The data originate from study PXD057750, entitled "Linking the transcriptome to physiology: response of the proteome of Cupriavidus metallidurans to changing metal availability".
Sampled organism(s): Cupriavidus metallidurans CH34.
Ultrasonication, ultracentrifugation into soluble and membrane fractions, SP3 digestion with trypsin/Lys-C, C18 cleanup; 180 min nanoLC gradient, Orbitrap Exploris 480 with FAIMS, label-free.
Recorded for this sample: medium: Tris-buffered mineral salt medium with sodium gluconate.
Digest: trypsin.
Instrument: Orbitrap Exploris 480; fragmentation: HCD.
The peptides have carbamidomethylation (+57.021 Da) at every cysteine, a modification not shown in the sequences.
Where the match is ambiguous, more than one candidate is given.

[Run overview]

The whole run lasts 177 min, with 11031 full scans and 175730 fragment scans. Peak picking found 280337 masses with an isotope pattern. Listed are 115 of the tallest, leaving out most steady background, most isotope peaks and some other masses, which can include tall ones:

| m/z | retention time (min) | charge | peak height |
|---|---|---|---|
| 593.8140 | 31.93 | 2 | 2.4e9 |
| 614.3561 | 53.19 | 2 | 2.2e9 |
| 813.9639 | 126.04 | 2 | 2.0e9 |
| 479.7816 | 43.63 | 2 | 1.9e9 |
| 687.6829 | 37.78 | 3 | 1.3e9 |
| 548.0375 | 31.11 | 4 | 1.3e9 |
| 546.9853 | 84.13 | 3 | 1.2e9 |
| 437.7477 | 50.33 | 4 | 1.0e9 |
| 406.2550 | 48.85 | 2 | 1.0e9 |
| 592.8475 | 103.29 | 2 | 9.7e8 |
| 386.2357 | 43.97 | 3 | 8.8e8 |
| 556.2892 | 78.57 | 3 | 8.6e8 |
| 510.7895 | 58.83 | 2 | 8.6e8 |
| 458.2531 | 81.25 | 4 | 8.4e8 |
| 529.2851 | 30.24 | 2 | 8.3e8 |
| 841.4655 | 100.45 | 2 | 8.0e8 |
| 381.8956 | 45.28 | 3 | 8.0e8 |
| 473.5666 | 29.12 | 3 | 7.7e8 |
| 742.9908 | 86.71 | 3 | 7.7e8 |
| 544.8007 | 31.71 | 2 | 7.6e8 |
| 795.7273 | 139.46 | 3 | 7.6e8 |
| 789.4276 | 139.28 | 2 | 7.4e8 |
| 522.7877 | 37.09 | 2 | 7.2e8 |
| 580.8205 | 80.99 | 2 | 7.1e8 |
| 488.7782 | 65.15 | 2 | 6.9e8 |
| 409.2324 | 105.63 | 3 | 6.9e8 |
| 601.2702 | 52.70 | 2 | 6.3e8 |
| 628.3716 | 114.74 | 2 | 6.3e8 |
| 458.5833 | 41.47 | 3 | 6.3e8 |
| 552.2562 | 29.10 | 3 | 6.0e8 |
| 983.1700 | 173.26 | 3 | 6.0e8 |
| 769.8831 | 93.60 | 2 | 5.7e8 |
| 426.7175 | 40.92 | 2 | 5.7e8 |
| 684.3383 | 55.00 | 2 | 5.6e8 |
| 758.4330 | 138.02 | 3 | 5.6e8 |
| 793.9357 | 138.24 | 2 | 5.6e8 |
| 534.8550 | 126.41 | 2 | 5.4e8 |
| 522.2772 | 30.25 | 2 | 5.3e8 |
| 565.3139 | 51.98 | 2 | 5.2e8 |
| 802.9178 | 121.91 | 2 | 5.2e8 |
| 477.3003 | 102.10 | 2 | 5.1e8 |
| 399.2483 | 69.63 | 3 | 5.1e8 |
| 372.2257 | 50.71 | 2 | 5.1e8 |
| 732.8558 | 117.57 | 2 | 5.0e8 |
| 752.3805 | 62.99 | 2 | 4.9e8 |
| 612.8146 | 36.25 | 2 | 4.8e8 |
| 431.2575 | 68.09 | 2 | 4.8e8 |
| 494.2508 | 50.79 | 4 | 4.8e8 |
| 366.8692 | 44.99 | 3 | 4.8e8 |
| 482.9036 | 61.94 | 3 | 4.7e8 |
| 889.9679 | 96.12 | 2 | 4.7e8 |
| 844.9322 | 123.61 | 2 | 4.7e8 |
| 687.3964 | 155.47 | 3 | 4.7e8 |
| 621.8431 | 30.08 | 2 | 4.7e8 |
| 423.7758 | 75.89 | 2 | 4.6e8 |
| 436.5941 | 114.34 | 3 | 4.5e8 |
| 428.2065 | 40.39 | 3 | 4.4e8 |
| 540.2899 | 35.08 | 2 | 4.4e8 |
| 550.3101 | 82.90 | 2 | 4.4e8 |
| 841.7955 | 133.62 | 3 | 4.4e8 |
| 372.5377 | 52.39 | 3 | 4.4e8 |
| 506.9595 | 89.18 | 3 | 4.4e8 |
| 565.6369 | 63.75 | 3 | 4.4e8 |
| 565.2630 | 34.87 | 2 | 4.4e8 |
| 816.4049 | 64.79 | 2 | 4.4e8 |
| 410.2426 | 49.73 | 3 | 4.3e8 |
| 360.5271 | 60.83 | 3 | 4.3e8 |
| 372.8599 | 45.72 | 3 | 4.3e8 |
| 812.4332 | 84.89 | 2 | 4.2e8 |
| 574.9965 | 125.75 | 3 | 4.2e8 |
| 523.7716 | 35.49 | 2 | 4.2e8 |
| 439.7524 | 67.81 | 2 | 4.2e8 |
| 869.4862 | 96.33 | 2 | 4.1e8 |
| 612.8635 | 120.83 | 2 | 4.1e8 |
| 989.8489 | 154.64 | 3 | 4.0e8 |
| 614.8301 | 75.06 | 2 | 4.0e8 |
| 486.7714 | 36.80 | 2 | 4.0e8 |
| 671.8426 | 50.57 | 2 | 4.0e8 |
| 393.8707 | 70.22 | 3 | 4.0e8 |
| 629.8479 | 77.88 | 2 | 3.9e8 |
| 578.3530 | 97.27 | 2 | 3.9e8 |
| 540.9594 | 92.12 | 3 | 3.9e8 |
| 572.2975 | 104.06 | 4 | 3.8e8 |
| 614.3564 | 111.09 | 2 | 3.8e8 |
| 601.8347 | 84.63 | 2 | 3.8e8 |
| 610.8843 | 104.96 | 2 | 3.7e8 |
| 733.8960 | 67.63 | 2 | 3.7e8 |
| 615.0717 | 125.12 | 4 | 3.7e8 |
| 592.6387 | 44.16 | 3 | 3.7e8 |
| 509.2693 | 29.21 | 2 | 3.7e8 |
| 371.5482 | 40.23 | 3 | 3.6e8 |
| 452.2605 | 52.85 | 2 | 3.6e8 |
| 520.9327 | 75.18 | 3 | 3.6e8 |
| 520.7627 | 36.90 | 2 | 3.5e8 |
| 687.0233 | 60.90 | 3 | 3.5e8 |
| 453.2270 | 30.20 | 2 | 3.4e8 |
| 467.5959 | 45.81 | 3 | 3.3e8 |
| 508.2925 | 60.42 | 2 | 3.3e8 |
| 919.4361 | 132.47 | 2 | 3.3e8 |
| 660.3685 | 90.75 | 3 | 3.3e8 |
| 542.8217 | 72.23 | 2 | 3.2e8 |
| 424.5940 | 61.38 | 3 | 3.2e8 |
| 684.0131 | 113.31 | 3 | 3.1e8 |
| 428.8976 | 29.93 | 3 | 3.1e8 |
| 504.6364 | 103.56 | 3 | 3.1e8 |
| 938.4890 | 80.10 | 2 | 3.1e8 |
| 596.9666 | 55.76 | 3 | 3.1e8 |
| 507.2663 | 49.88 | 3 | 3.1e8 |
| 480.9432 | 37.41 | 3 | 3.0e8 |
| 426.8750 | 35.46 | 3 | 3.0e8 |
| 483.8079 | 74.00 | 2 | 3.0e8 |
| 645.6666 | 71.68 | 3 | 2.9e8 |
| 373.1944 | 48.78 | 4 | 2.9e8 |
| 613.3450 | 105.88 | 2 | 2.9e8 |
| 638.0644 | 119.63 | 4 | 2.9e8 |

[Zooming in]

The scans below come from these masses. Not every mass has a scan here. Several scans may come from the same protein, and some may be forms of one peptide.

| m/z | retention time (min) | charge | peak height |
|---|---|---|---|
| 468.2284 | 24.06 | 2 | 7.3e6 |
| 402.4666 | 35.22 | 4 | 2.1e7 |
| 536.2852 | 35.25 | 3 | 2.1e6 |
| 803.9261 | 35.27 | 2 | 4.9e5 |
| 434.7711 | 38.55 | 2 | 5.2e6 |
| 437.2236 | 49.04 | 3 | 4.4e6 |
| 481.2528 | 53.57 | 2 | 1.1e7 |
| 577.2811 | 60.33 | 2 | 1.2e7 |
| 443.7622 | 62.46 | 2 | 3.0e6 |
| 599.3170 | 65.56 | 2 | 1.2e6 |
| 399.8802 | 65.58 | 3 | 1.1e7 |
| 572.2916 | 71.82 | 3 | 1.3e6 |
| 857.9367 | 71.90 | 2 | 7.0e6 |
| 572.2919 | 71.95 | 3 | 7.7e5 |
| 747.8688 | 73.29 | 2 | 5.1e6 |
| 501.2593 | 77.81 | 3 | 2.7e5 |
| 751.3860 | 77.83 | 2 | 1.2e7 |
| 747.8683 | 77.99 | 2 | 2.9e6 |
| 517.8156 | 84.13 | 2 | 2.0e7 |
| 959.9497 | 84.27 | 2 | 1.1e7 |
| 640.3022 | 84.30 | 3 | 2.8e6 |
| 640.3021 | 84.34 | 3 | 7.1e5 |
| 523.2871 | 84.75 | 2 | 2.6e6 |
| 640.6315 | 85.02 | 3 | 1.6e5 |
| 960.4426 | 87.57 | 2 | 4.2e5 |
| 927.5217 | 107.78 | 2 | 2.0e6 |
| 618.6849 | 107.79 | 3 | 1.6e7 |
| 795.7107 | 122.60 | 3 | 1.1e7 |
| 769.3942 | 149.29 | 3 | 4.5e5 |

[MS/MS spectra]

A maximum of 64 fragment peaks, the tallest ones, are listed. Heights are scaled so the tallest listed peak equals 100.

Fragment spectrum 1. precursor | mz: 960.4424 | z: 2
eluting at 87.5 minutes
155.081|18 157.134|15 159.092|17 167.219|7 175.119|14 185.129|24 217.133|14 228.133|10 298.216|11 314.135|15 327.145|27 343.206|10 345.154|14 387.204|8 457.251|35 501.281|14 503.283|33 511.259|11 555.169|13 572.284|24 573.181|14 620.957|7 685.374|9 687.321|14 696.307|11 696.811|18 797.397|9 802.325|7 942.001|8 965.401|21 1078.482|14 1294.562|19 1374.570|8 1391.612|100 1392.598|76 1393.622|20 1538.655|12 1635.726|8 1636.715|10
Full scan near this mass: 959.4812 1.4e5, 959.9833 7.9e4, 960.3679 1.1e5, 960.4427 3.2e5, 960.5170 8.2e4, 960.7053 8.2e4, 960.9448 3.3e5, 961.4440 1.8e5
Best candidate: VGAGPFPSELYDN(deam)DNPAR [near certain, 98%]
Source protein: Adenylosuccinate synthetase (purA, Q1LLK1)
Labelled peaks:
m/z 155.081: int. GP
m/z 175.119: y1
m/z 228.133: b3
m/z 314.135: int. PSE
m/z 343.206: y3
m/z 457.251: y4
m/z 511.259: b6-H2O
m/z 572.284: y5
m/z 696.307: y12(2+)
m/z 696.811: y12(2+)+i
m/z 802.325: y7
m/z 965.401: y8
m/z 1078.482: y9
m/z 1294.562: y11
m/z 1374.570: y12-NH3
m/z 1391.612: y12
m/z 1538.655: y13
m/z 1635.726: y14
m/z 1636.715: y14+i

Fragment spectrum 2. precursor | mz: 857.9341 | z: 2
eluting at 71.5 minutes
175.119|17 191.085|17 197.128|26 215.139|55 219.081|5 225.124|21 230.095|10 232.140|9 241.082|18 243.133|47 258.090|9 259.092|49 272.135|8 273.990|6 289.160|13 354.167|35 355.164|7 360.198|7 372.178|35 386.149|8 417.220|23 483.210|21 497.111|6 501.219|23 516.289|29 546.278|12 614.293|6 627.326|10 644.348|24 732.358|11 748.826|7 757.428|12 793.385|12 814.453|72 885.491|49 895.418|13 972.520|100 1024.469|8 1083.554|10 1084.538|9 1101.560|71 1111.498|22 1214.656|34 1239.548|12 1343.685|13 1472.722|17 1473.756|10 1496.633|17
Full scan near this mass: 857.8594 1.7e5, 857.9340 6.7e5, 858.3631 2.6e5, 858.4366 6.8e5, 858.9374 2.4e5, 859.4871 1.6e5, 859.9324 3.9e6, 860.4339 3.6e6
Best candidate: EIEELESAGLQVQNR [near certain, 99%]
Source protein: Adenylosuccinate synthetase (purA, Q1LLK1)
Labelled peaks:
m/z 175.119: y1
m/z 215.139: a2
m/z 225.124: b2-H2O
m/z 241.082: int. EE-H2O
m/z 243.133: b2
m/z 259.092: int. EE
m/z 272.135: y2-NH3
m/z 289.160: y2
m/z 354.167: b3-H2O
m/z 372.178: b3
m/z 417.220: y3
m/z 483.210: b4-H2O
m/z 501.219: b4
m/z 516.289: y4
m/z 614.293: b5
m/z 627.326: y5-NH3
m/z 644.348: y5
m/z 757.428: y6
m/z 814.453: y7
m/z 885.491: y8
m/z 972.520: y9
m/z 1083.554: y10-H2O
m/z 1084.538: y10-NH3
m/z 1101.560: y10
m/z 1214.656: y11
m/z 1343.685: y12
m/z 1472.722: y13

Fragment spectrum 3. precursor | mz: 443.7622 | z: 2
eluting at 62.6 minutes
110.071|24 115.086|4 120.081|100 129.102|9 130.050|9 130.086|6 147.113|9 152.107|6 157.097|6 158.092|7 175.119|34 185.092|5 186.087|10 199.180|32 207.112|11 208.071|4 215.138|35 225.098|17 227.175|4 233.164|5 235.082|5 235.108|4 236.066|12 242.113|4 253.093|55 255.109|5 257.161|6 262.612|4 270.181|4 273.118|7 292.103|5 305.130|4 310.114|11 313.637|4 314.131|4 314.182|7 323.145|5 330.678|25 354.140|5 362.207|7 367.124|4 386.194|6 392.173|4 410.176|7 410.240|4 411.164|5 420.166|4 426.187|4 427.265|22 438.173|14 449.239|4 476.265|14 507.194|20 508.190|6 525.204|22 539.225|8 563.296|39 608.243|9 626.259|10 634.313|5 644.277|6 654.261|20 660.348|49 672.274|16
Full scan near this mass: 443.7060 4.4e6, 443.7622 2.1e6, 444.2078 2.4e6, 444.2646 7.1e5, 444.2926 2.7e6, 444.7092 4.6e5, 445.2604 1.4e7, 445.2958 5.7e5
Best candidate: LIPSGIMR [likely, 65%]
Source protein: Adenylosuccinate synthetase (purA, Q1LLK1), if the peptide is right
Labelled peaks:
m/z 158.092: y1-NH3
m/z 175.119: y1
m/z 199.180: a2
m/z 227.175: b2
m/z 242.113: int. PSG
m/z 330.678: y6(2+)
m/z 476.265: y4
m/z 563.296: y5
m/z 660.348: y6

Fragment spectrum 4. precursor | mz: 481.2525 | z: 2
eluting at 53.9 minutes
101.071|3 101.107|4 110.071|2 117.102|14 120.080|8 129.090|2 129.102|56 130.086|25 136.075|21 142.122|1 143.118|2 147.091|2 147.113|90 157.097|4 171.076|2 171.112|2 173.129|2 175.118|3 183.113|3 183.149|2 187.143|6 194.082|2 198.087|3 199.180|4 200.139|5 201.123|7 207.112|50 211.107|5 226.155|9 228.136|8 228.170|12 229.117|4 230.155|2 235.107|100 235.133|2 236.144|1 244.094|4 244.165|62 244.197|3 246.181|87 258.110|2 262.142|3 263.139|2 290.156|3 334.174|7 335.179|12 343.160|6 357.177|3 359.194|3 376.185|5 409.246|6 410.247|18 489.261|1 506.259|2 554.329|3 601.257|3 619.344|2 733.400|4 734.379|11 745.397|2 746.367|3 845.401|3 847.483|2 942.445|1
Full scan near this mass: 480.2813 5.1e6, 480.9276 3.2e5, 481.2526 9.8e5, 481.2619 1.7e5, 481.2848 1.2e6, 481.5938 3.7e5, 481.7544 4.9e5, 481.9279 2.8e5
Best candidate: VQDLFDPK [near certain, 99%]
Source protein: Adenylosuccinate synthetase (purA, Q1LLK1)
Labelled peaks:
m/z 101.071: immonium Q
m/z 101.107: immonium K
m/z 120.080: immonium F
m/z 129.102: y1-H2O
m/z 130.086: y1-NH3
m/z 147.113: y1
m/z 200.139: a2
m/z 211.107: b2-NH3
m/z 226.155: y2-H2O
m/z 228.136: b2
m/z 244.165: y2
m/z 343.160: b3
m/z 357.177: int. QDL
m/z 359.194: y3
m/z 376.185: int. DLF
m/z 506.259: y4
m/z 619.344: y5
m/z 734.379: y6
m/z 845.401: y7-NH3

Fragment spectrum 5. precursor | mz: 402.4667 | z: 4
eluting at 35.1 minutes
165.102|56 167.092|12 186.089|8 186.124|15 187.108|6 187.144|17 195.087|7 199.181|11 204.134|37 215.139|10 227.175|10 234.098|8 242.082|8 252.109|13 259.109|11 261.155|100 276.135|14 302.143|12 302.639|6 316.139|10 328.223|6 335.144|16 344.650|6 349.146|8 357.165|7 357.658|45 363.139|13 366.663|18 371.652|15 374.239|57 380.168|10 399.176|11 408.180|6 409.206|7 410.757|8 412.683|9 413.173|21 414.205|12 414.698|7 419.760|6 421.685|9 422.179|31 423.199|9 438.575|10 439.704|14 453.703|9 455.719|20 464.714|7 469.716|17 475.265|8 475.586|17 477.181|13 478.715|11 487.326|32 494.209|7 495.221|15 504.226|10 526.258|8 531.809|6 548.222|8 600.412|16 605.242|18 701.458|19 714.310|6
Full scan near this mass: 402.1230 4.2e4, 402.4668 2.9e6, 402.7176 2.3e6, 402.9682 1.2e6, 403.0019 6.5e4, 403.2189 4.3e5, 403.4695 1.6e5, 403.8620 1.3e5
Best candidate: FQGGHNAGHTLIIGGK [near certain, 99%]
Source protein: Adenylosuccinate synthetase (purA, Q1LLK1)
Labelled peaks:
m/z 186.124: y2-H2O
m/z 187.108: y2-NH3
m/z 204.134: y2
m/z 252.109: int. GGH
m/z 259.109: b2-NH3
m/z 261.155: y3
m/z 276.135: b2
m/z 328.223: int. TLI
m/z 374.239: y4
m/z 380.168: int. QGGH
m/z 410.757: y8-H2O(2+)
m/z 419.760: y8(2+)
m/z 453.703: b9(2+)
m/z 487.326: y5
m/z 495.221: b10-H2O(2+)
m/z 504.226: b10(2+)
m/z 531.809: y11-H2O(2+)
m/z 600.412: y6
m/z 701.458: y7

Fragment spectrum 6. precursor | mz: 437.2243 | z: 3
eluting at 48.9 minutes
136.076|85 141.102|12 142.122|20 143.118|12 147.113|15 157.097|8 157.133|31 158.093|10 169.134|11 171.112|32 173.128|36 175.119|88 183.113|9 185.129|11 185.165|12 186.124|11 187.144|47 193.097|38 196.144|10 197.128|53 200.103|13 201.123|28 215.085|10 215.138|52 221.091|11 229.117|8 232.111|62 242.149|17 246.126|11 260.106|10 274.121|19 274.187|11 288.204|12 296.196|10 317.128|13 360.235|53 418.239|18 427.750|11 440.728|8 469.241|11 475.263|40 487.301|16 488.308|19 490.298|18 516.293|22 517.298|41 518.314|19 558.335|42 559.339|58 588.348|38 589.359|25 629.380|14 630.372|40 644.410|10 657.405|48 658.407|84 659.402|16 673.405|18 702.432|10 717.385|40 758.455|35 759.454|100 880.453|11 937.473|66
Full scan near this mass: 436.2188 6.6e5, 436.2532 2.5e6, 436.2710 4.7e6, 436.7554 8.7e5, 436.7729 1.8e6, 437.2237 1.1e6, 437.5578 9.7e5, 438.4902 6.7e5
Best candidate: LCVGYELDGKR [near certain, 99%]
Source protein: Adenylosuccinate synthetase (purA, Q1LLK1)
Labelled peaks:
m/z 136.076: immonium Y
m/z 158.093: y1-NH3
m/z 175.119: y1
m/z 246.126: a2
m/z 274.121: b2
m/z 317.128: int. CVG
m/z 360.235: y3
m/z 440.728: y7(2+)
m/z 469.241: y8(2+)
m/z 475.263: y4
m/z 588.348: y5
m/z 717.385: y6
m/z 880.453: y7
m/z 937.473: y8

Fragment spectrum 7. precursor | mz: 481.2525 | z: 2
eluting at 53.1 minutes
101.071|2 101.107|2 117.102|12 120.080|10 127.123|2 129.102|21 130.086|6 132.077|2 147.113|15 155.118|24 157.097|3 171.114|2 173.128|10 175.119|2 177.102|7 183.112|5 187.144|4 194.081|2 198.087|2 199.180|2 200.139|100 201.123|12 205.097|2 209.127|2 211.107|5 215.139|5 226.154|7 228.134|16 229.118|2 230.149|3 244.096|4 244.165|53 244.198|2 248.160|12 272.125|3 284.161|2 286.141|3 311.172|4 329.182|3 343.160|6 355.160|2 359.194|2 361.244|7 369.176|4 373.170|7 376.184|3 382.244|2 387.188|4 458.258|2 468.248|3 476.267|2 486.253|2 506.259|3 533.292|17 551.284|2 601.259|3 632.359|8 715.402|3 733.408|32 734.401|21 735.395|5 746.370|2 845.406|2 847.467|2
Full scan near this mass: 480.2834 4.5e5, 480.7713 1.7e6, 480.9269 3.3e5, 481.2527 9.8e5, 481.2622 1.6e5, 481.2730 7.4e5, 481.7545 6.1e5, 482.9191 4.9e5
The same precursor as scan 4. Shared peaks include scan 4's b2, b3, y1, y2, y3 and y4.
Best candidate: VQDLFDPK [near certain, 99%]
Source protein: Adenylosuccinate synthetase (purA, Q1LLK1)
Labelled peaks:
m/z 101.071: immonium Q
m/z 101.107: immonium K
m/z 120.080: immonium F
m/z 129.102: y1-H2O
m/z 130.086: y1-NH3
m/z 147.113: y1
m/z 200.139: a2
m/z 201.123: int. DL-CO
m/z 211.107: b2-NH3
m/z 226.154: y2-H2O
m/z 228.134: b2
m/z 229.118: int. DL
m/z 244.165: y2
m/z 343.160: b3
m/z 359.194: y3
m/z 376.184: int. DLF
m/z 506.259: y4
m/z 845.406: y7-NH3

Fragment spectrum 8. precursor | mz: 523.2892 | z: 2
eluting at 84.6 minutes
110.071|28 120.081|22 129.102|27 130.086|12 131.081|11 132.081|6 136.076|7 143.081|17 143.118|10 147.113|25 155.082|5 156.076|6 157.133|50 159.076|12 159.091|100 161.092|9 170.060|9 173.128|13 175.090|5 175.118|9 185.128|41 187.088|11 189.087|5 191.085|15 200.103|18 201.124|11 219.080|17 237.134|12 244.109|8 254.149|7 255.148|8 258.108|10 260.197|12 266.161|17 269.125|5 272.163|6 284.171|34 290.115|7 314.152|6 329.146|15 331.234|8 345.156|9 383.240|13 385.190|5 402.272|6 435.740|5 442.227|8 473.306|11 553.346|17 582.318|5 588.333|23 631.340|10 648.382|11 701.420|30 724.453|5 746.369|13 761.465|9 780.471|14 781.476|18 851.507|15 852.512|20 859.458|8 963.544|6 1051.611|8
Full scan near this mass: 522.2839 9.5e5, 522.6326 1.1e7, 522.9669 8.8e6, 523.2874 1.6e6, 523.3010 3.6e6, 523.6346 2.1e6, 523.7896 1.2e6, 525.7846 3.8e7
Best candidate: TGWLDAAALK [near certain, 99%]
Source protein: Adenylosuccinate synthetase (purA, Q1LLK1)
Labelled peaks:
m/z 129.102: y1-H2O
m/z 130.086: y1-NH3
m/z 131.081: a2
m/z 147.113: y1
m/z 159.076: b2
m/z 159.091: immonium W
m/z 258.108: int. DAA
m/z 260.197: y2
m/z 329.146: int. DAAA
m/z 331.234: y3
m/z 345.156: b3
m/z 402.272: y4
m/z 435.740: y8-NH3(2+)
m/z 473.306: y5
m/z 588.333: y6
m/z 701.420: y7
Likely also present: LAISMAQAGGIGIVHK, charge 3, m/z 522.63; its peaks: b2 185.128, y2 284.171, y3 383.240, y5 553.346, y8 780.471, y9 851.507

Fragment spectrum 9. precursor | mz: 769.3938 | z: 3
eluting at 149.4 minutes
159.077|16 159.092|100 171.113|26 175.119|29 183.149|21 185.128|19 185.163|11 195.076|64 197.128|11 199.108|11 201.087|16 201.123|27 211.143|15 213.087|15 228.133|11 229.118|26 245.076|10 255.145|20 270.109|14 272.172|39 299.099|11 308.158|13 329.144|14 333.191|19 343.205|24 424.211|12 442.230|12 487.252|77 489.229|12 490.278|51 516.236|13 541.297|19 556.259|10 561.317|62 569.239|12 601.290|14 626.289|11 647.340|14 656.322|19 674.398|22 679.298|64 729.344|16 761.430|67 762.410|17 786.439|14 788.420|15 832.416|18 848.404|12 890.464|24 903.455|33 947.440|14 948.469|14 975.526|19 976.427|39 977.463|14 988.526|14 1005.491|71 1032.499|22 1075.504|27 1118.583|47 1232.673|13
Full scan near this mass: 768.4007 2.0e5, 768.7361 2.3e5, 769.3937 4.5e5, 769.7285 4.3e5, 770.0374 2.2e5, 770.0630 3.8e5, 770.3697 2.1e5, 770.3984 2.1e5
Best candidate: LGAEAVDYQQILDESLAFAPR [near certain, 99%]
Source protein: Adenylosuccinate synthetase (purA, Q1LLK1)
Labelled peaks:
m/z 171.113: b2
m/z 175.119: y1
m/z 255.145: y2-NH3
m/z 272.172: y2
m/z 329.144: int. GAEA
m/z 343.205: y3
m/z 424.211: b5-H2O
m/z 442.230: b5
m/z 490.278: y4
m/z 541.297: b6
m/z 561.317: y5
m/z 656.322: b7
m/z 674.398: y6
m/z 761.430: y7
m/z 890.464: y8
m/z 947.440: b9
m/z 1005.491: y9
m/z 1075.504: b10
m/z 1118.583: y10

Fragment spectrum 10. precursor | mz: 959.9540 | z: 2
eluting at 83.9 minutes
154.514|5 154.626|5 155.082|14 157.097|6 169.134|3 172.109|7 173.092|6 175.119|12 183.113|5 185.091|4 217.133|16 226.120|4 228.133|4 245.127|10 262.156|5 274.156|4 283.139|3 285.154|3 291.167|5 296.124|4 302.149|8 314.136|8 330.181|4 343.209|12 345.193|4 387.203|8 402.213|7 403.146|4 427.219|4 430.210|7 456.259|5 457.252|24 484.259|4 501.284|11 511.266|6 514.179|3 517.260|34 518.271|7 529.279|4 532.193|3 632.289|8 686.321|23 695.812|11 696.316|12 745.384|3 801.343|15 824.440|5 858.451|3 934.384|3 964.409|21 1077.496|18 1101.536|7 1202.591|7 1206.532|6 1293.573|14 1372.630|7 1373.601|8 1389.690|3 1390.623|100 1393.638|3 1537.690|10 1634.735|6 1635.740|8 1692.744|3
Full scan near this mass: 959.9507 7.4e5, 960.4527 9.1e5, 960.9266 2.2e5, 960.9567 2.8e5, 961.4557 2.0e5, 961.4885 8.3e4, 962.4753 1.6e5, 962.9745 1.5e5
Relative to scan 1, this peptide measures about 0.98 Da lighter. The peaks in common include that scan's b3, y1, y3 and y4. Moved by the same mass: scan 1's y7 to 801.343, y8 to 964.409, y9 to 1077.496, y11 to 1293.573, y12 to 1390.623.
Best candidate: VGAGPFPSELYDNDNPAR [near certain, 99%]
Source protein: Adenylosuccinate synthetase (purA, Q1LLK1)
Labelled peaks:
m/z 155.082: int. GP
m/z 157.097: b2
m/z 175.119: y1
m/z 185.091: int. PS
m/z 217.133: int. PF-CO
m/z 226.120: int. AGP
m/z 228.133: b3
m/z 245.127: int. PF
m/z 283.139: int. NPA
m/z 285.154: b4
m/z 296.124: int. PSE-H2O
m/z 302.149: int. GPF
m/z 314.136: int. PSE
m/z 343.209: y3
m/z 427.219: int. PSEL
m/z 457.252: y4
m/z 501.284: a6
m/z 511.266: b6-H2O
m/z 529.279: b6
m/z 686.321: y6
m/z 695.812: y12(2+)
m/z 696.316: y12(2+)+i
m/z 801.343: y7
m/z 964.409: y8
m/z 1077.496: y9
m/z 1206.532: y10
m/z 1293.573: y11
m/z 1372.630: y12-H2O
m/z 1373.601: y12-NH3
m/z 1390.623: y12
m/z 1537.690: y13
m/z 1634.735: y14
m/z 1635.740: y14+i

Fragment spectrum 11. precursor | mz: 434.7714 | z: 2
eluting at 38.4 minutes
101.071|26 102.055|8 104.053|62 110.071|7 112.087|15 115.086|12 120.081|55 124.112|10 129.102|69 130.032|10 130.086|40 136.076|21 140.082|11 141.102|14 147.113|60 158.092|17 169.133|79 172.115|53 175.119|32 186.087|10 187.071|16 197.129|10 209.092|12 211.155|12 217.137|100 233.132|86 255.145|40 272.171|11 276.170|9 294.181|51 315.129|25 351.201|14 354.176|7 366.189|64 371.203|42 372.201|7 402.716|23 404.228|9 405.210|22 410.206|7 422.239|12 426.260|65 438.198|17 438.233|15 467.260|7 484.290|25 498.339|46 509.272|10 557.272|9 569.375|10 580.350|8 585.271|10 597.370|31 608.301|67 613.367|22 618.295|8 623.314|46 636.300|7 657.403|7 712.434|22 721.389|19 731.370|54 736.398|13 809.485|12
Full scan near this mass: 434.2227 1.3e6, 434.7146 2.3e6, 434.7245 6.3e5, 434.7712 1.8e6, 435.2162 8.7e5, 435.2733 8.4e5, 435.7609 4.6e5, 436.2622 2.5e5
Best candidate: RVDILPR [near certain, 99%]
Source protein: Adenylosuccinate synthetase (purA, Q1LLK1)
Labelled peaks:
m/z 112.087: immonium R-NH3
m/z 158.092: y1-NH3
m/z 175.119: y1
m/z 255.145: y2-NH3
m/z 272.171: y2
m/z 354.176: b3-NH3
m/z 371.203: b3
m/z 426.260: prec-NH3(2+)
m/z 467.260: b4-NH3
m/z 484.290: b4
m/z 498.339: y4
m/z 569.375: a5
m/z 580.350: b5-NH3
m/z 597.370: b5
m/z 613.367: y5
m/z 712.434: y6

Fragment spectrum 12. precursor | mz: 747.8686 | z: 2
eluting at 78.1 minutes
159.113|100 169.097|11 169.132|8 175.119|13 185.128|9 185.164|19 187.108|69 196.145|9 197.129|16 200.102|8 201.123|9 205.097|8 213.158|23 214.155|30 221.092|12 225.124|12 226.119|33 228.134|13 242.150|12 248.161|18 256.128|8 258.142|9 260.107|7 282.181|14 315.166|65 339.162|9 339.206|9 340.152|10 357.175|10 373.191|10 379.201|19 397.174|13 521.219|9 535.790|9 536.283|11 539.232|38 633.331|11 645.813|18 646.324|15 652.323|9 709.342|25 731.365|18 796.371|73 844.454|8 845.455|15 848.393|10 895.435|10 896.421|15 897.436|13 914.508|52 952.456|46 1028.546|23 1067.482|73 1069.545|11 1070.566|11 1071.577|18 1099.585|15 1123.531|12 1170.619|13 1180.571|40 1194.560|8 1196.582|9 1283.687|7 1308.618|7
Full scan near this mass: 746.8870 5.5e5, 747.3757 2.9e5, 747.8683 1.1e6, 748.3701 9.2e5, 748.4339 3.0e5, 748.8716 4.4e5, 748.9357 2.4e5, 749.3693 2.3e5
Best candidate: SVQIN(deam)GVSGLCMTK [near certain, 99%]
Source protein: Adenylosuccinate synthetase (purA, Q1LLK1)
Labelled peaks:
m/z 159.113: a2
m/z 169.097: b2-H2O
m/z 187.108: b2
m/z 214.155: int. QI-CO
m/z 228.134: int. VQ
m/z 242.150: int. QI
m/z 248.161: y2
m/z 315.166: b3
m/z 357.175: int. QIN(deam)
m/z 379.201: y3
m/z 521.219: y4-H2O
m/z 539.232: y4
m/z 645.813: y12-H2O(2+)
m/z 652.323: y5
m/z 709.342: y6
m/z 796.371: y7
m/z 895.435: y8
m/z 952.456: y9
m/z 1067.482: y10
m/z 1180.571: y11
m/z 1308.618: y12

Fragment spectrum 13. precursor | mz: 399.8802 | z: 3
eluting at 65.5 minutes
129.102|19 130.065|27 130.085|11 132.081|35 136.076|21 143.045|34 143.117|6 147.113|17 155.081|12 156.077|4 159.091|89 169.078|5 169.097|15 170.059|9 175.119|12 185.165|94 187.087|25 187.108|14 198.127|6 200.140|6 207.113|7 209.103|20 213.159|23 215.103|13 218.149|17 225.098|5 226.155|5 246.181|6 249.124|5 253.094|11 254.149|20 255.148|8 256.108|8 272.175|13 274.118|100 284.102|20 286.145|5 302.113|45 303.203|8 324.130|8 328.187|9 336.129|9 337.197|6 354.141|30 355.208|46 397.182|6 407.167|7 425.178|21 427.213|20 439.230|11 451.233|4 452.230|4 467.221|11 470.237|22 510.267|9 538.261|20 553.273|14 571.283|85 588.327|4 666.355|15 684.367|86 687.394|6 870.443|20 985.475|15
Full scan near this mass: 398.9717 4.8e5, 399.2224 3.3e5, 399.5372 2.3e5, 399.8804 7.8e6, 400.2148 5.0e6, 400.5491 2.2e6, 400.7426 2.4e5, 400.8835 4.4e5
Best candidate: IVDWLTDHAK [near certain, 99%]
Source protein: Adenylosuccinate synthetase (purA, Q1LLK1)
Labelled peaks:
m/z 129.102: y1-H2O
m/z 130.085: y1-NH3
m/z 147.113: y1
m/z 159.091: immonium W
m/z 185.165: a2
m/z 187.108: int. VD-CO
m/z 200.140: y2-H2O
m/z 209.103: int. HA
m/z 213.159: b2
m/z 215.103: int. VD
m/z 218.149: y2
m/z 225.098: int. DH-CO
m/z 253.094: int. DH
m/z 274.118: int. DW-CO
m/z 286.145: y5(2+)
m/z 302.113: int. DW
m/z 324.130: int. DHA
m/z 328.187: b3
m/z 336.129: int. TDH-H2O
m/z 337.197: y3-H2O
m/z 354.141: int. TDH
m/z 355.208: y3
m/z 425.178: int. TDHA
m/z 427.213: y7-NH3(2+)
m/z 452.230: y4-H2O
m/z 467.221: int. LTDH
m/z 470.237: y4
m/z 553.273: y5-H2O
m/z 571.283: y5
m/z 666.355: y6-H2O
m/z 684.367: y6
m/z 870.443: y7
m/z 985.475: y8

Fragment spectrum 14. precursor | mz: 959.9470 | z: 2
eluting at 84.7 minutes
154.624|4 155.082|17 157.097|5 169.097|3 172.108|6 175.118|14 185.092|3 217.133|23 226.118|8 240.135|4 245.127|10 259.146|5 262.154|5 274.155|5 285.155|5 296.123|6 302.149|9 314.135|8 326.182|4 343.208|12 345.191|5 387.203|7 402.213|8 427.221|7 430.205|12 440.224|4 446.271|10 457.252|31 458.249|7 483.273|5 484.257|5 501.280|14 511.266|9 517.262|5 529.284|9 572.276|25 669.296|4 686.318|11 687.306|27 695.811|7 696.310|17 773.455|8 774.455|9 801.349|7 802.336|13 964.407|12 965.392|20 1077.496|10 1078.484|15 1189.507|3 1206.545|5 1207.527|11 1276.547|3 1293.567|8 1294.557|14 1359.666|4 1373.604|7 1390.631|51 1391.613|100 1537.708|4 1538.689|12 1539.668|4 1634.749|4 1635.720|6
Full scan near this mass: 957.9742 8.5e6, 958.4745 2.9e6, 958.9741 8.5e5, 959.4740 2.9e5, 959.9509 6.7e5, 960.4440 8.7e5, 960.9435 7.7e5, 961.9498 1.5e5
Same precursor as scan 10. Shared peaks include scan 10's y8, y9, y10, y11, y12, y12(2+), y13 and y14.
Best candidate: VGAGPFPSELYDNDNPAR [near certain, 99%]
Source protein: Adenylosuccinate synthetase (purA, Q1LLK1)
Labelled peaks:
m/z 157.097: b2
m/z 175.118: y1
m/z 226.118: int. AGP
m/z 285.155: b4
m/z 296.123: int. PSE-H2O
m/z 302.149: int. GPF
m/z 314.135: int. PSE
m/z 326.182: y3-NH3
m/z 343.208: y3
m/z 427.221: int. PSEL
m/z 440.224: y4-NH3
m/z 457.252: y4
m/z 501.280: a6
m/z 511.266: b6-H2O
m/z 529.284: b6
m/z 572.276: y5
m/z 669.296: y6-NH3
m/z 686.318: y6
m/z 687.306: y12-NH3(2+)
m/z 695.811: y12(2+)
m/z 801.349: y7
m/z 964.407: y8
m/z 1077.496: y9
m/z 1189.507: y10-NH3
m/z 1206.545: y10
m/z 1276.547: y11-NH3
m/z 1293.567: y11
m/z 1373.604: y12-NH3
m/z 1390.631: y12
m/z 1537.708: y13
m/z 1634.749: y14

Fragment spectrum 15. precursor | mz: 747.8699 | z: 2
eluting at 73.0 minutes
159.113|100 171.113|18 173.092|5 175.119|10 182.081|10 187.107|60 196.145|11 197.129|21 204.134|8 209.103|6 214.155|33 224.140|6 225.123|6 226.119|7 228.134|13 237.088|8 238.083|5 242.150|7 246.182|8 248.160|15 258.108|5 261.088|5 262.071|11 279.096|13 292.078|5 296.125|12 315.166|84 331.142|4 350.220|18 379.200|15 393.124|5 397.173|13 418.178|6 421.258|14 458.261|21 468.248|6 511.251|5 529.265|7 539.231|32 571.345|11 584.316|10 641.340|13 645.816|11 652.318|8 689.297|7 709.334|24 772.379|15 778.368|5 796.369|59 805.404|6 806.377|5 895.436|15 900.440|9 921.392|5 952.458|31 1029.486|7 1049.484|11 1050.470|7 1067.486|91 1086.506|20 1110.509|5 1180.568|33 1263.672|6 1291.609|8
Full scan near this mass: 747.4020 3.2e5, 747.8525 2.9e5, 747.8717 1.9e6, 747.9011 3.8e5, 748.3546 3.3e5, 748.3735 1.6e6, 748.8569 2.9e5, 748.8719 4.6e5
Same precursor as scan 12, but 5 min earlier. Recurring here: that scan's y4, y5, y6, y7, y8, y9, y10 and y11.
Best candidate: SVQIN(deam)GVSGLCMTK [near certain, 99%]
Source protein: Adenylosuccinate synthetase (purA, Q1LLK1)
Labelled peaks:
m/z 159.113: a2
m/z 171.113: int. GL
m/z 187.107: b2
m/z 214.155: int. QI-CO
m/z 228.134: int. VQ
m/z 242.150: int. QI
m/z 248.160: y2
m/z 292.078: int. CM
m/z 315.166: b3
m/z 331.142: int. GLC
m/z 379.200: y3
m/z 393.124: int. CMT
m/z 418.178: int. SGLC
m/z 539.231: y4
m/z 645.816: y12-H2O(2+)
m/z 652.318: y5
m/z 709.334: y6
m/z 796.369: y7
m/z 895.436: y8
m/z 952.458: y9
m/z 1067.486: y10
m/z 1180.568: y11
m/z 1291.609: y12-NH3

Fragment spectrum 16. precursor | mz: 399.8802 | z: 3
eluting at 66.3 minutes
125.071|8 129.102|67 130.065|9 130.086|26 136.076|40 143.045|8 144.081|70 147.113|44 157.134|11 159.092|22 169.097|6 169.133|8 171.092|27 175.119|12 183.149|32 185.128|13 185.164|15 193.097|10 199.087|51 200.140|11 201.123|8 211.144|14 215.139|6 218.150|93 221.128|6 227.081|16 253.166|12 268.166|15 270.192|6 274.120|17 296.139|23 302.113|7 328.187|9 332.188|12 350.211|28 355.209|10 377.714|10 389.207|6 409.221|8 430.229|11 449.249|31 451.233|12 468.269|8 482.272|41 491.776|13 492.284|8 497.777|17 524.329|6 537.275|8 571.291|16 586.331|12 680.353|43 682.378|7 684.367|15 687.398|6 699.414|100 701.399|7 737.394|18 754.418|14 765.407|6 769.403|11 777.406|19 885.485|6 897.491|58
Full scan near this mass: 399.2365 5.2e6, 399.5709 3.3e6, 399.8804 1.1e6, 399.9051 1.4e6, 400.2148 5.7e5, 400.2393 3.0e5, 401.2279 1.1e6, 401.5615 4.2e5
Same precursor as scan 13. The peaks in common include that scan's b3, y1, y2, y3 and y6.
Best candidate: IVDWLTDHAK [near certain, 99%]
Source protein: Adenylosuccinate synthetase (purA, Q1LLK1)
Labelled peaks:
m/z 129.102: y1-H2O
m/z 130.086: y1-NH3
m/z 147.113: y1
m/z 159.092: immonium W
m/z 185.164: a2
m/z 200.140: y2-H2O
m/z 201.123: y2-NH3
m/z 218.150: y2
m/z 328.187: b3
m/z 355.209: y3
m/z 684.367: y6

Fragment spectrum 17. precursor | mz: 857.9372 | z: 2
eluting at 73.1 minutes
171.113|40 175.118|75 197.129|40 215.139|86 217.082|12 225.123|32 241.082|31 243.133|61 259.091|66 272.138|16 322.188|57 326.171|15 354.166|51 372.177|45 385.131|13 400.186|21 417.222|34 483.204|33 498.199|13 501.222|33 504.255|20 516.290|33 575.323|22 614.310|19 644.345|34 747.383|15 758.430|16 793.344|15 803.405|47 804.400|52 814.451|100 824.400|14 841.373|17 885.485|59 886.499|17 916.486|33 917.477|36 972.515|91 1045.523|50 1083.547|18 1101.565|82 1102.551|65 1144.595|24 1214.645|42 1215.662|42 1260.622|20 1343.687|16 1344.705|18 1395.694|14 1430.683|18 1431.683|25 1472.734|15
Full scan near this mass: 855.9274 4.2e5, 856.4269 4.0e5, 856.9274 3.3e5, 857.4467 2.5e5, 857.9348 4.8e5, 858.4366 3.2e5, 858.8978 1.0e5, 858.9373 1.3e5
The same precursor as scan 2, but 2 min later. The peaks in common include scan 2's y5, y7, y8, y9, y10, y11, y12 and y13.
Best candidate: EIEELESAGLQVQNR [near certain, 99%]
Source protein: Adenylosuccinate synthetase (purA, Q1LLK1)
Labelled peaks:
m/z 171.113: int. GL
m/z 175.118: y1
m/z 215.139: a2
m/z 217.082: int. ES
m/z 225.123: b2-H2O
m/z 241.082: int. EE-H2O
m/z 243.133: b2
m/z 259.091: int. EE
m/z 272.138: y2-NH3
m/z 354.166: b3-H2O
m/z 372.177: b3
m/z 400.186: y3-NH3
m/z 417.222: y3
m/z 483.204: b4-H2O
m/z 501.222: b4
m/z 516.290: y4
m/z 614.310: b5
m/z 644.345: y5
m/z 814.451: y7
m/z 885.485: y8
m/z 972.515: y9
m/z 1083.547: y10-H2O
m/z 1101.565: y10
m/z 1214.645: y11
m/z 1343.687: y12
m/z 1472.734: y13

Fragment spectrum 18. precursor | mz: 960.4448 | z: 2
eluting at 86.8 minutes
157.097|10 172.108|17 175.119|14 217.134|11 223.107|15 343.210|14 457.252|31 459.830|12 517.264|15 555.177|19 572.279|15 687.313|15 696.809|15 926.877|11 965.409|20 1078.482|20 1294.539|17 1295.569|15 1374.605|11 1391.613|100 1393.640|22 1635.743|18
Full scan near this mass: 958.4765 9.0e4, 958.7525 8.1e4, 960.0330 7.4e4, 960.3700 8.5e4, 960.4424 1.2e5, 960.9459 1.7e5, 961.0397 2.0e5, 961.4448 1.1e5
Same precursor as scan 1. Shared peaks include that scan's y3, y4, y5, y8, y9, y11, y12 and y14.
Best candidate: VGAGPFPSELYDN(deam)DNPAR [near certain, 98%]
Source protein: Adenylosuccinate synthetase (purA, Q1LLK1)
Labelled peaks:
m/z 157.097: b2
m/z 175.119: y1
m/z 343.210: y3
m/z 457.252: y4
m/z 572.279: y5
m/z 687.313: y6
m/z 965.409: y8
m/z 1078.482: y9
m/z 1294.539: y11
m/z 1374.605: y12-NH3
m/z 1391.613: y12
m/z 1635.743: y14

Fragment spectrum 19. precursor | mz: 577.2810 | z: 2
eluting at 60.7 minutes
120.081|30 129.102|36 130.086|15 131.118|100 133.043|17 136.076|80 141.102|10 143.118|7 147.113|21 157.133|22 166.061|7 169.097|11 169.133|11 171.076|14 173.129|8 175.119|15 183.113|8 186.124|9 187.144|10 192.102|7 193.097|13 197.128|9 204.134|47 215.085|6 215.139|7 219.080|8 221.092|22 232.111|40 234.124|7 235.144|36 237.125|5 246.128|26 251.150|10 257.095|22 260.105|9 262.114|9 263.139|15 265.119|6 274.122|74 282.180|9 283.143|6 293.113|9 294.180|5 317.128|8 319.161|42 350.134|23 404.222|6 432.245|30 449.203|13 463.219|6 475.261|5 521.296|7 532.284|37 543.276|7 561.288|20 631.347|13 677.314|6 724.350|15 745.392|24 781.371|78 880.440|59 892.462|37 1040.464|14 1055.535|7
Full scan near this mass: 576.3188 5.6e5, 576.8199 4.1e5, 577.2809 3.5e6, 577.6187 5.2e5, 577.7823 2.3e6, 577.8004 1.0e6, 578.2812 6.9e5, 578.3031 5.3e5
Compared with scan 6, the neutral mass is about 156.10 Da lighter. The peaks in common include scan 6's b2. Moved by the same mass: that scan's y3 to 204.134 (y2 here), y4 to 319.161 (y3 here), y5 to 432.245 (y4 here), y6 to 561.288 (y5 here), y7 to 724.350 (y6 here).
Best candidate: LCVGYELDGK [near certain, 99%]
Source protein: Adenylosuccinate synthetase (purA, Q1LLK1)
Labelled peaks:
m/z 129.102: y1-H2O
m/z 130.086: y1-NH3
m/z 133.043: immonium C(cam)
m/z 136.076: immonium Y
m/z 147.113: y1
m/z 186.124: y2-H2O
m/z 193.097: int. GY-CO
m/z 204.134: y2
m/z 221.092: int. GY
m/z 232.111: int. CV-CO
m/z 246.128: a2
m/z 260.105: int. CV
m/z 265.119: int. YE-CO
m/z 274.122: b2
m/z 293.113: int. YE
m/z 317.128: int. CVG
m/z 319.161: y3
m/z 350.134: int. GYE
m/z 432.245: y4
m/z 449.203: int. VGYE
m/z 463.219: int. GYEL
m/z 543.276: y5-H2O
m/z 561.288: y5
m/z 724.350: y6
m/z 781.371: y7
m/z 880.440: y8
m/z 1040.464: y9

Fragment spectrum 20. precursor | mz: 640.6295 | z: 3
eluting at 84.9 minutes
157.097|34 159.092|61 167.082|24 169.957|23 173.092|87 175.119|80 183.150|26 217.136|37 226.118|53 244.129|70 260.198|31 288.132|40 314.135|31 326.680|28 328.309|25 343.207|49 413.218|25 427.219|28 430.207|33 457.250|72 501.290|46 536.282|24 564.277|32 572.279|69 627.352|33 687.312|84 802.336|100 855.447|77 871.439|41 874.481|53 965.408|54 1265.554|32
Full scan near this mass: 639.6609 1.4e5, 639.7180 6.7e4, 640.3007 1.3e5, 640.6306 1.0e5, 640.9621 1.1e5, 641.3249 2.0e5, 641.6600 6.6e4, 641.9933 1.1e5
Same neutral mass as scan 1, at another charge, but 3 min earlier. The peaks in common include that scan's y1, y3, y4, y5, y7 and y8.
Best candidate: VGAGPFPSELYDN(deam)DNPAR [very likely, 90%]
Source protein: Adenylosuccinate synthetase (purA, Q1LLK1)
Labelled peaks:
m/z 157.097: b2
m/z 175.119: y1
m/z 226.118: int. AGP
m/z 314.135: int. PSE
m/z 343.207: y3
m/z 427.219: int. PSEL
m/z 457.250: y4
m/z 572.279: y5
m/z 687.312: y6
m/z 802.336: y7
m/z 965.408: y8

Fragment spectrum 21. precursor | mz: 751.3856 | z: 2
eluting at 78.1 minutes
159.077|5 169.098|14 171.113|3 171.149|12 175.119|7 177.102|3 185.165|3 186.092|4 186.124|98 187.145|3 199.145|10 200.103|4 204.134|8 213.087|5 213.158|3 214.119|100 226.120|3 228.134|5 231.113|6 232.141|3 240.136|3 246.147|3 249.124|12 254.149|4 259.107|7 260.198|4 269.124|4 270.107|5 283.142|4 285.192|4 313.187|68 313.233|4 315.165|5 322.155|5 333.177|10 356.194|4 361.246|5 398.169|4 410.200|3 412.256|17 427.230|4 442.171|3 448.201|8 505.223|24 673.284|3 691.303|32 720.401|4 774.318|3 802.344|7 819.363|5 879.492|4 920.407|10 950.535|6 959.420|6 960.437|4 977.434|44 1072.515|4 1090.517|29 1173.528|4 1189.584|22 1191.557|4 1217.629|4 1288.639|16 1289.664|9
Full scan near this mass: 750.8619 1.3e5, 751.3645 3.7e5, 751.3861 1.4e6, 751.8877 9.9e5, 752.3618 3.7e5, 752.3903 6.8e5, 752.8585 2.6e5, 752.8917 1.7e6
Best candidate: NVVVIGTQWGDEGK [near certain, 99%]
Source protein: Adenylosuccinate synthetase (purA, Q1LLK1)
Labelled peaks:
m/z 159.077: int. GT
m/z 171.113: int. IG
m/z 171.149: int. VV-CO
m/z 185.165: int. VI-CO
m/z 186.124: a2
m/z 199.145: int. VV
m/z 204.134: y2
m/z 213.158: int. VI
m/z 214.119: b2
m/z 285.192: a3
m/z 313.187: b3
m/z 315.165: y3-H2O
m/z 333.177: y3
m/z 412.256: b4
m/z 448.201: y4
m/z 505.223: y5
m/z 691.303: y6
m/z 802.344: y7-NH3
m/z 819.363: y7
m/z 920.407: y8
m/z 959.420: y9-H2O
m/z 977.434: y9
m/z 1072.515: y10-H2O
m/z 1090.517: y10
m/z 1189.584: y11
m/z 1288.639: y12

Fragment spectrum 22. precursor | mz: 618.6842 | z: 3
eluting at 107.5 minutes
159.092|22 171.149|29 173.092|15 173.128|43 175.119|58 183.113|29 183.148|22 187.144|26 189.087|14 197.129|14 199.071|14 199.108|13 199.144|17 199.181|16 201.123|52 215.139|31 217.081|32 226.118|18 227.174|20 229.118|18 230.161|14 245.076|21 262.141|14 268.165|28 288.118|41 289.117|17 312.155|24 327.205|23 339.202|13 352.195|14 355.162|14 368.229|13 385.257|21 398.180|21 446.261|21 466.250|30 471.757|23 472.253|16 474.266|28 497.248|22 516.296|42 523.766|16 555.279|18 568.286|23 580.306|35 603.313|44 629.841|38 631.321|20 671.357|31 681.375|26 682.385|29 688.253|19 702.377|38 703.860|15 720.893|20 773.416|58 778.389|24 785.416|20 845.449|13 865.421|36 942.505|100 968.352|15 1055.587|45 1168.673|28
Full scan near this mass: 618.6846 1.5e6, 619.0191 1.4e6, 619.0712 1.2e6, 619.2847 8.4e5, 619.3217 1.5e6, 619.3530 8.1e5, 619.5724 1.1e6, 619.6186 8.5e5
Best candidate: ISEAATLILPYHVAIDK [near certain, 99%]
Source protein: Adenylosuccinate synthetase (purA, Q1LLK1)
Labelled peaks:
m/z 173.128: a2
m/z 183.113: b2-H2O
m/z 201.123: b2
m/z 262.141: y2
m/z 288.118: int. SEA
m/z 312.155: b3-H2O
m/z 398.180: int. PYH
m/z 446.261: y4
m/z 471.757: y8(2+)
m/z 497.248: int. PYHV
m/z 555.279: b6-H2O
m/z 568.286: int. PYHVA
m/z 681.375: int. PYHVAI
m/z 682.385: y6
m/z 845.449: y7
m/z 942.505: y8
m/z 1055.587: y9
m/z 1168.673: y10

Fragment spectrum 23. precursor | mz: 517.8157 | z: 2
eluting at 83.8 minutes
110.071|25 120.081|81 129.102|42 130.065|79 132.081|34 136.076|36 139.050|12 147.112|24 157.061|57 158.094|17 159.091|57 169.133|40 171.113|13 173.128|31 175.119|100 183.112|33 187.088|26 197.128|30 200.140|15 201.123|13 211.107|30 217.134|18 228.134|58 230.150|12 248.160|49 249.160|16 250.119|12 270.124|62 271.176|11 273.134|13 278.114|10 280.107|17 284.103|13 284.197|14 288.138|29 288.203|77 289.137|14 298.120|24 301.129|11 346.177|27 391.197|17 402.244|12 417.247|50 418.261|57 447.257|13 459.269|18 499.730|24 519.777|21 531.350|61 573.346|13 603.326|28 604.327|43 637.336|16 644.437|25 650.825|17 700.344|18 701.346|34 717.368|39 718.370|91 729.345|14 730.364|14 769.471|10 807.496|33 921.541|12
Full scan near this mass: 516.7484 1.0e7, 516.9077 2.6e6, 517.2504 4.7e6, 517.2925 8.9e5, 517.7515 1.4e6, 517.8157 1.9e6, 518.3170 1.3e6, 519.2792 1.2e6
Best candidate: LNYILGITK [near certain, 99%]
Source protein: Adenylosuccinate synthetase (purA, Q1LLK1)
Labelled peaks:
m/z 129.102: y1-H2O
m/z 136.076: immonium Y
m/z 147.112: y1
m/z 200.140: a2
m/z 201.123: y4-NH3(2+)
m/z 211.107: b2-NH3
m/z 228.134: b2
m/z 230.150: y2-H2O
m/z 248.160: y2
m/z 284.197: int. ILG
m/z 391.197: b3
m/z 447.257: int. YILG
m/z 531.350: y5
m/z 644.437: y6
m/z 807.496: y7
m/z 921.541: y8

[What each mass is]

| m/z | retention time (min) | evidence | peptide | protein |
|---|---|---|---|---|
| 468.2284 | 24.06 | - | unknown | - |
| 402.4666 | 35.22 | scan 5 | FQGGHNAGHTLIIGGK | purA |
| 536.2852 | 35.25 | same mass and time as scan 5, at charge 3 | FQGGHNAGHTLIIGGK | purA |
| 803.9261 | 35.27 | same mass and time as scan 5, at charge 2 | FQGGHNAGHTLIIGGK | purA |
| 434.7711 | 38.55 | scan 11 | RVDILPR | purA |
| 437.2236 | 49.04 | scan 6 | LCVGYELDGKR | purA |
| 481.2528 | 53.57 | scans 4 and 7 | VQDLFDPK | purA |
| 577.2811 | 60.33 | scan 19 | LCVGYELDGK | purA |
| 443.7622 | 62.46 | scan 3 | LIPSGIMR (uncertain) | purA, if the peptide is right |
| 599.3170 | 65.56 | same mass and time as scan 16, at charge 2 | IVDWLTDHAK | purA |
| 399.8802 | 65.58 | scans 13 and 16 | IVDWLTDHAK | purA |
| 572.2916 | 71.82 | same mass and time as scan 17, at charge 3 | EIEELESAGLQVQNR | purA |
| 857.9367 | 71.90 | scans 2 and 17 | EIEELESAGLQVQNR | purA |
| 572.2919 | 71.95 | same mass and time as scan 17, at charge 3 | EIEELESAGLQVQNR | purA |
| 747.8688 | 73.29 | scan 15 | SVQIN(deam)GVSGLCMTK | purA |
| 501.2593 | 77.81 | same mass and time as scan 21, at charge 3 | NVVVIGTQWGDEGK | purA |
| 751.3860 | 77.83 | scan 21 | NVVVIGTQWGDEGK | purA |
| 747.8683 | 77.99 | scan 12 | SVQIN(deam)GVSGLCMTK | purA |
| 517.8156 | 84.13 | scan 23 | LNYILGITK | purA |
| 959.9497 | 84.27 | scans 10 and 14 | VGAGPFPSELYDNDNPAR | purA |
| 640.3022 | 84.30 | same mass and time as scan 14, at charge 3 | VGAGPFPSELYDNDNPAR | purA |
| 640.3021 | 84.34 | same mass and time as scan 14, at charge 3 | VGAGPFPSELYDNDNPAR | purA |
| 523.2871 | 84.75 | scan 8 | TGWLDAAALK | purA |
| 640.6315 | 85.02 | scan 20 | VGAGPFPSELYDN(deam)DNPAR | purA |
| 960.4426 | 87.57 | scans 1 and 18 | VGAGPFPSELYDN(deam)DNPAR | purA |
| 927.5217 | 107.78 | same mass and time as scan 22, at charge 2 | ISEAATLILPYHVAIDK | purA |
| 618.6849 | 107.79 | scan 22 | ISEAATLILPYHVAIDK | purA |
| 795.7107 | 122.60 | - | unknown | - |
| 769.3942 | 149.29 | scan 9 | LGAEAVDYQQILDESLAFAPR | purA |

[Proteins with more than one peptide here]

- Scans 1, 2, 4, 5, 6, 7, 8, 9, 10, 11, 12, 13, 14, 15, 16, 17, 18, 19, 20, 21, 22 and 23: 14 peptides of Adenylosuccinate synthetase (purA, Q1LLK1). These scans cover residues 11-24, 27-36, 41-56, 90-104, 107-123, 156-163, 184-204, 267-275, 281-298, 323-332, 334-347 and 359-375 of its 447 residues. Scan 3 may belong here too.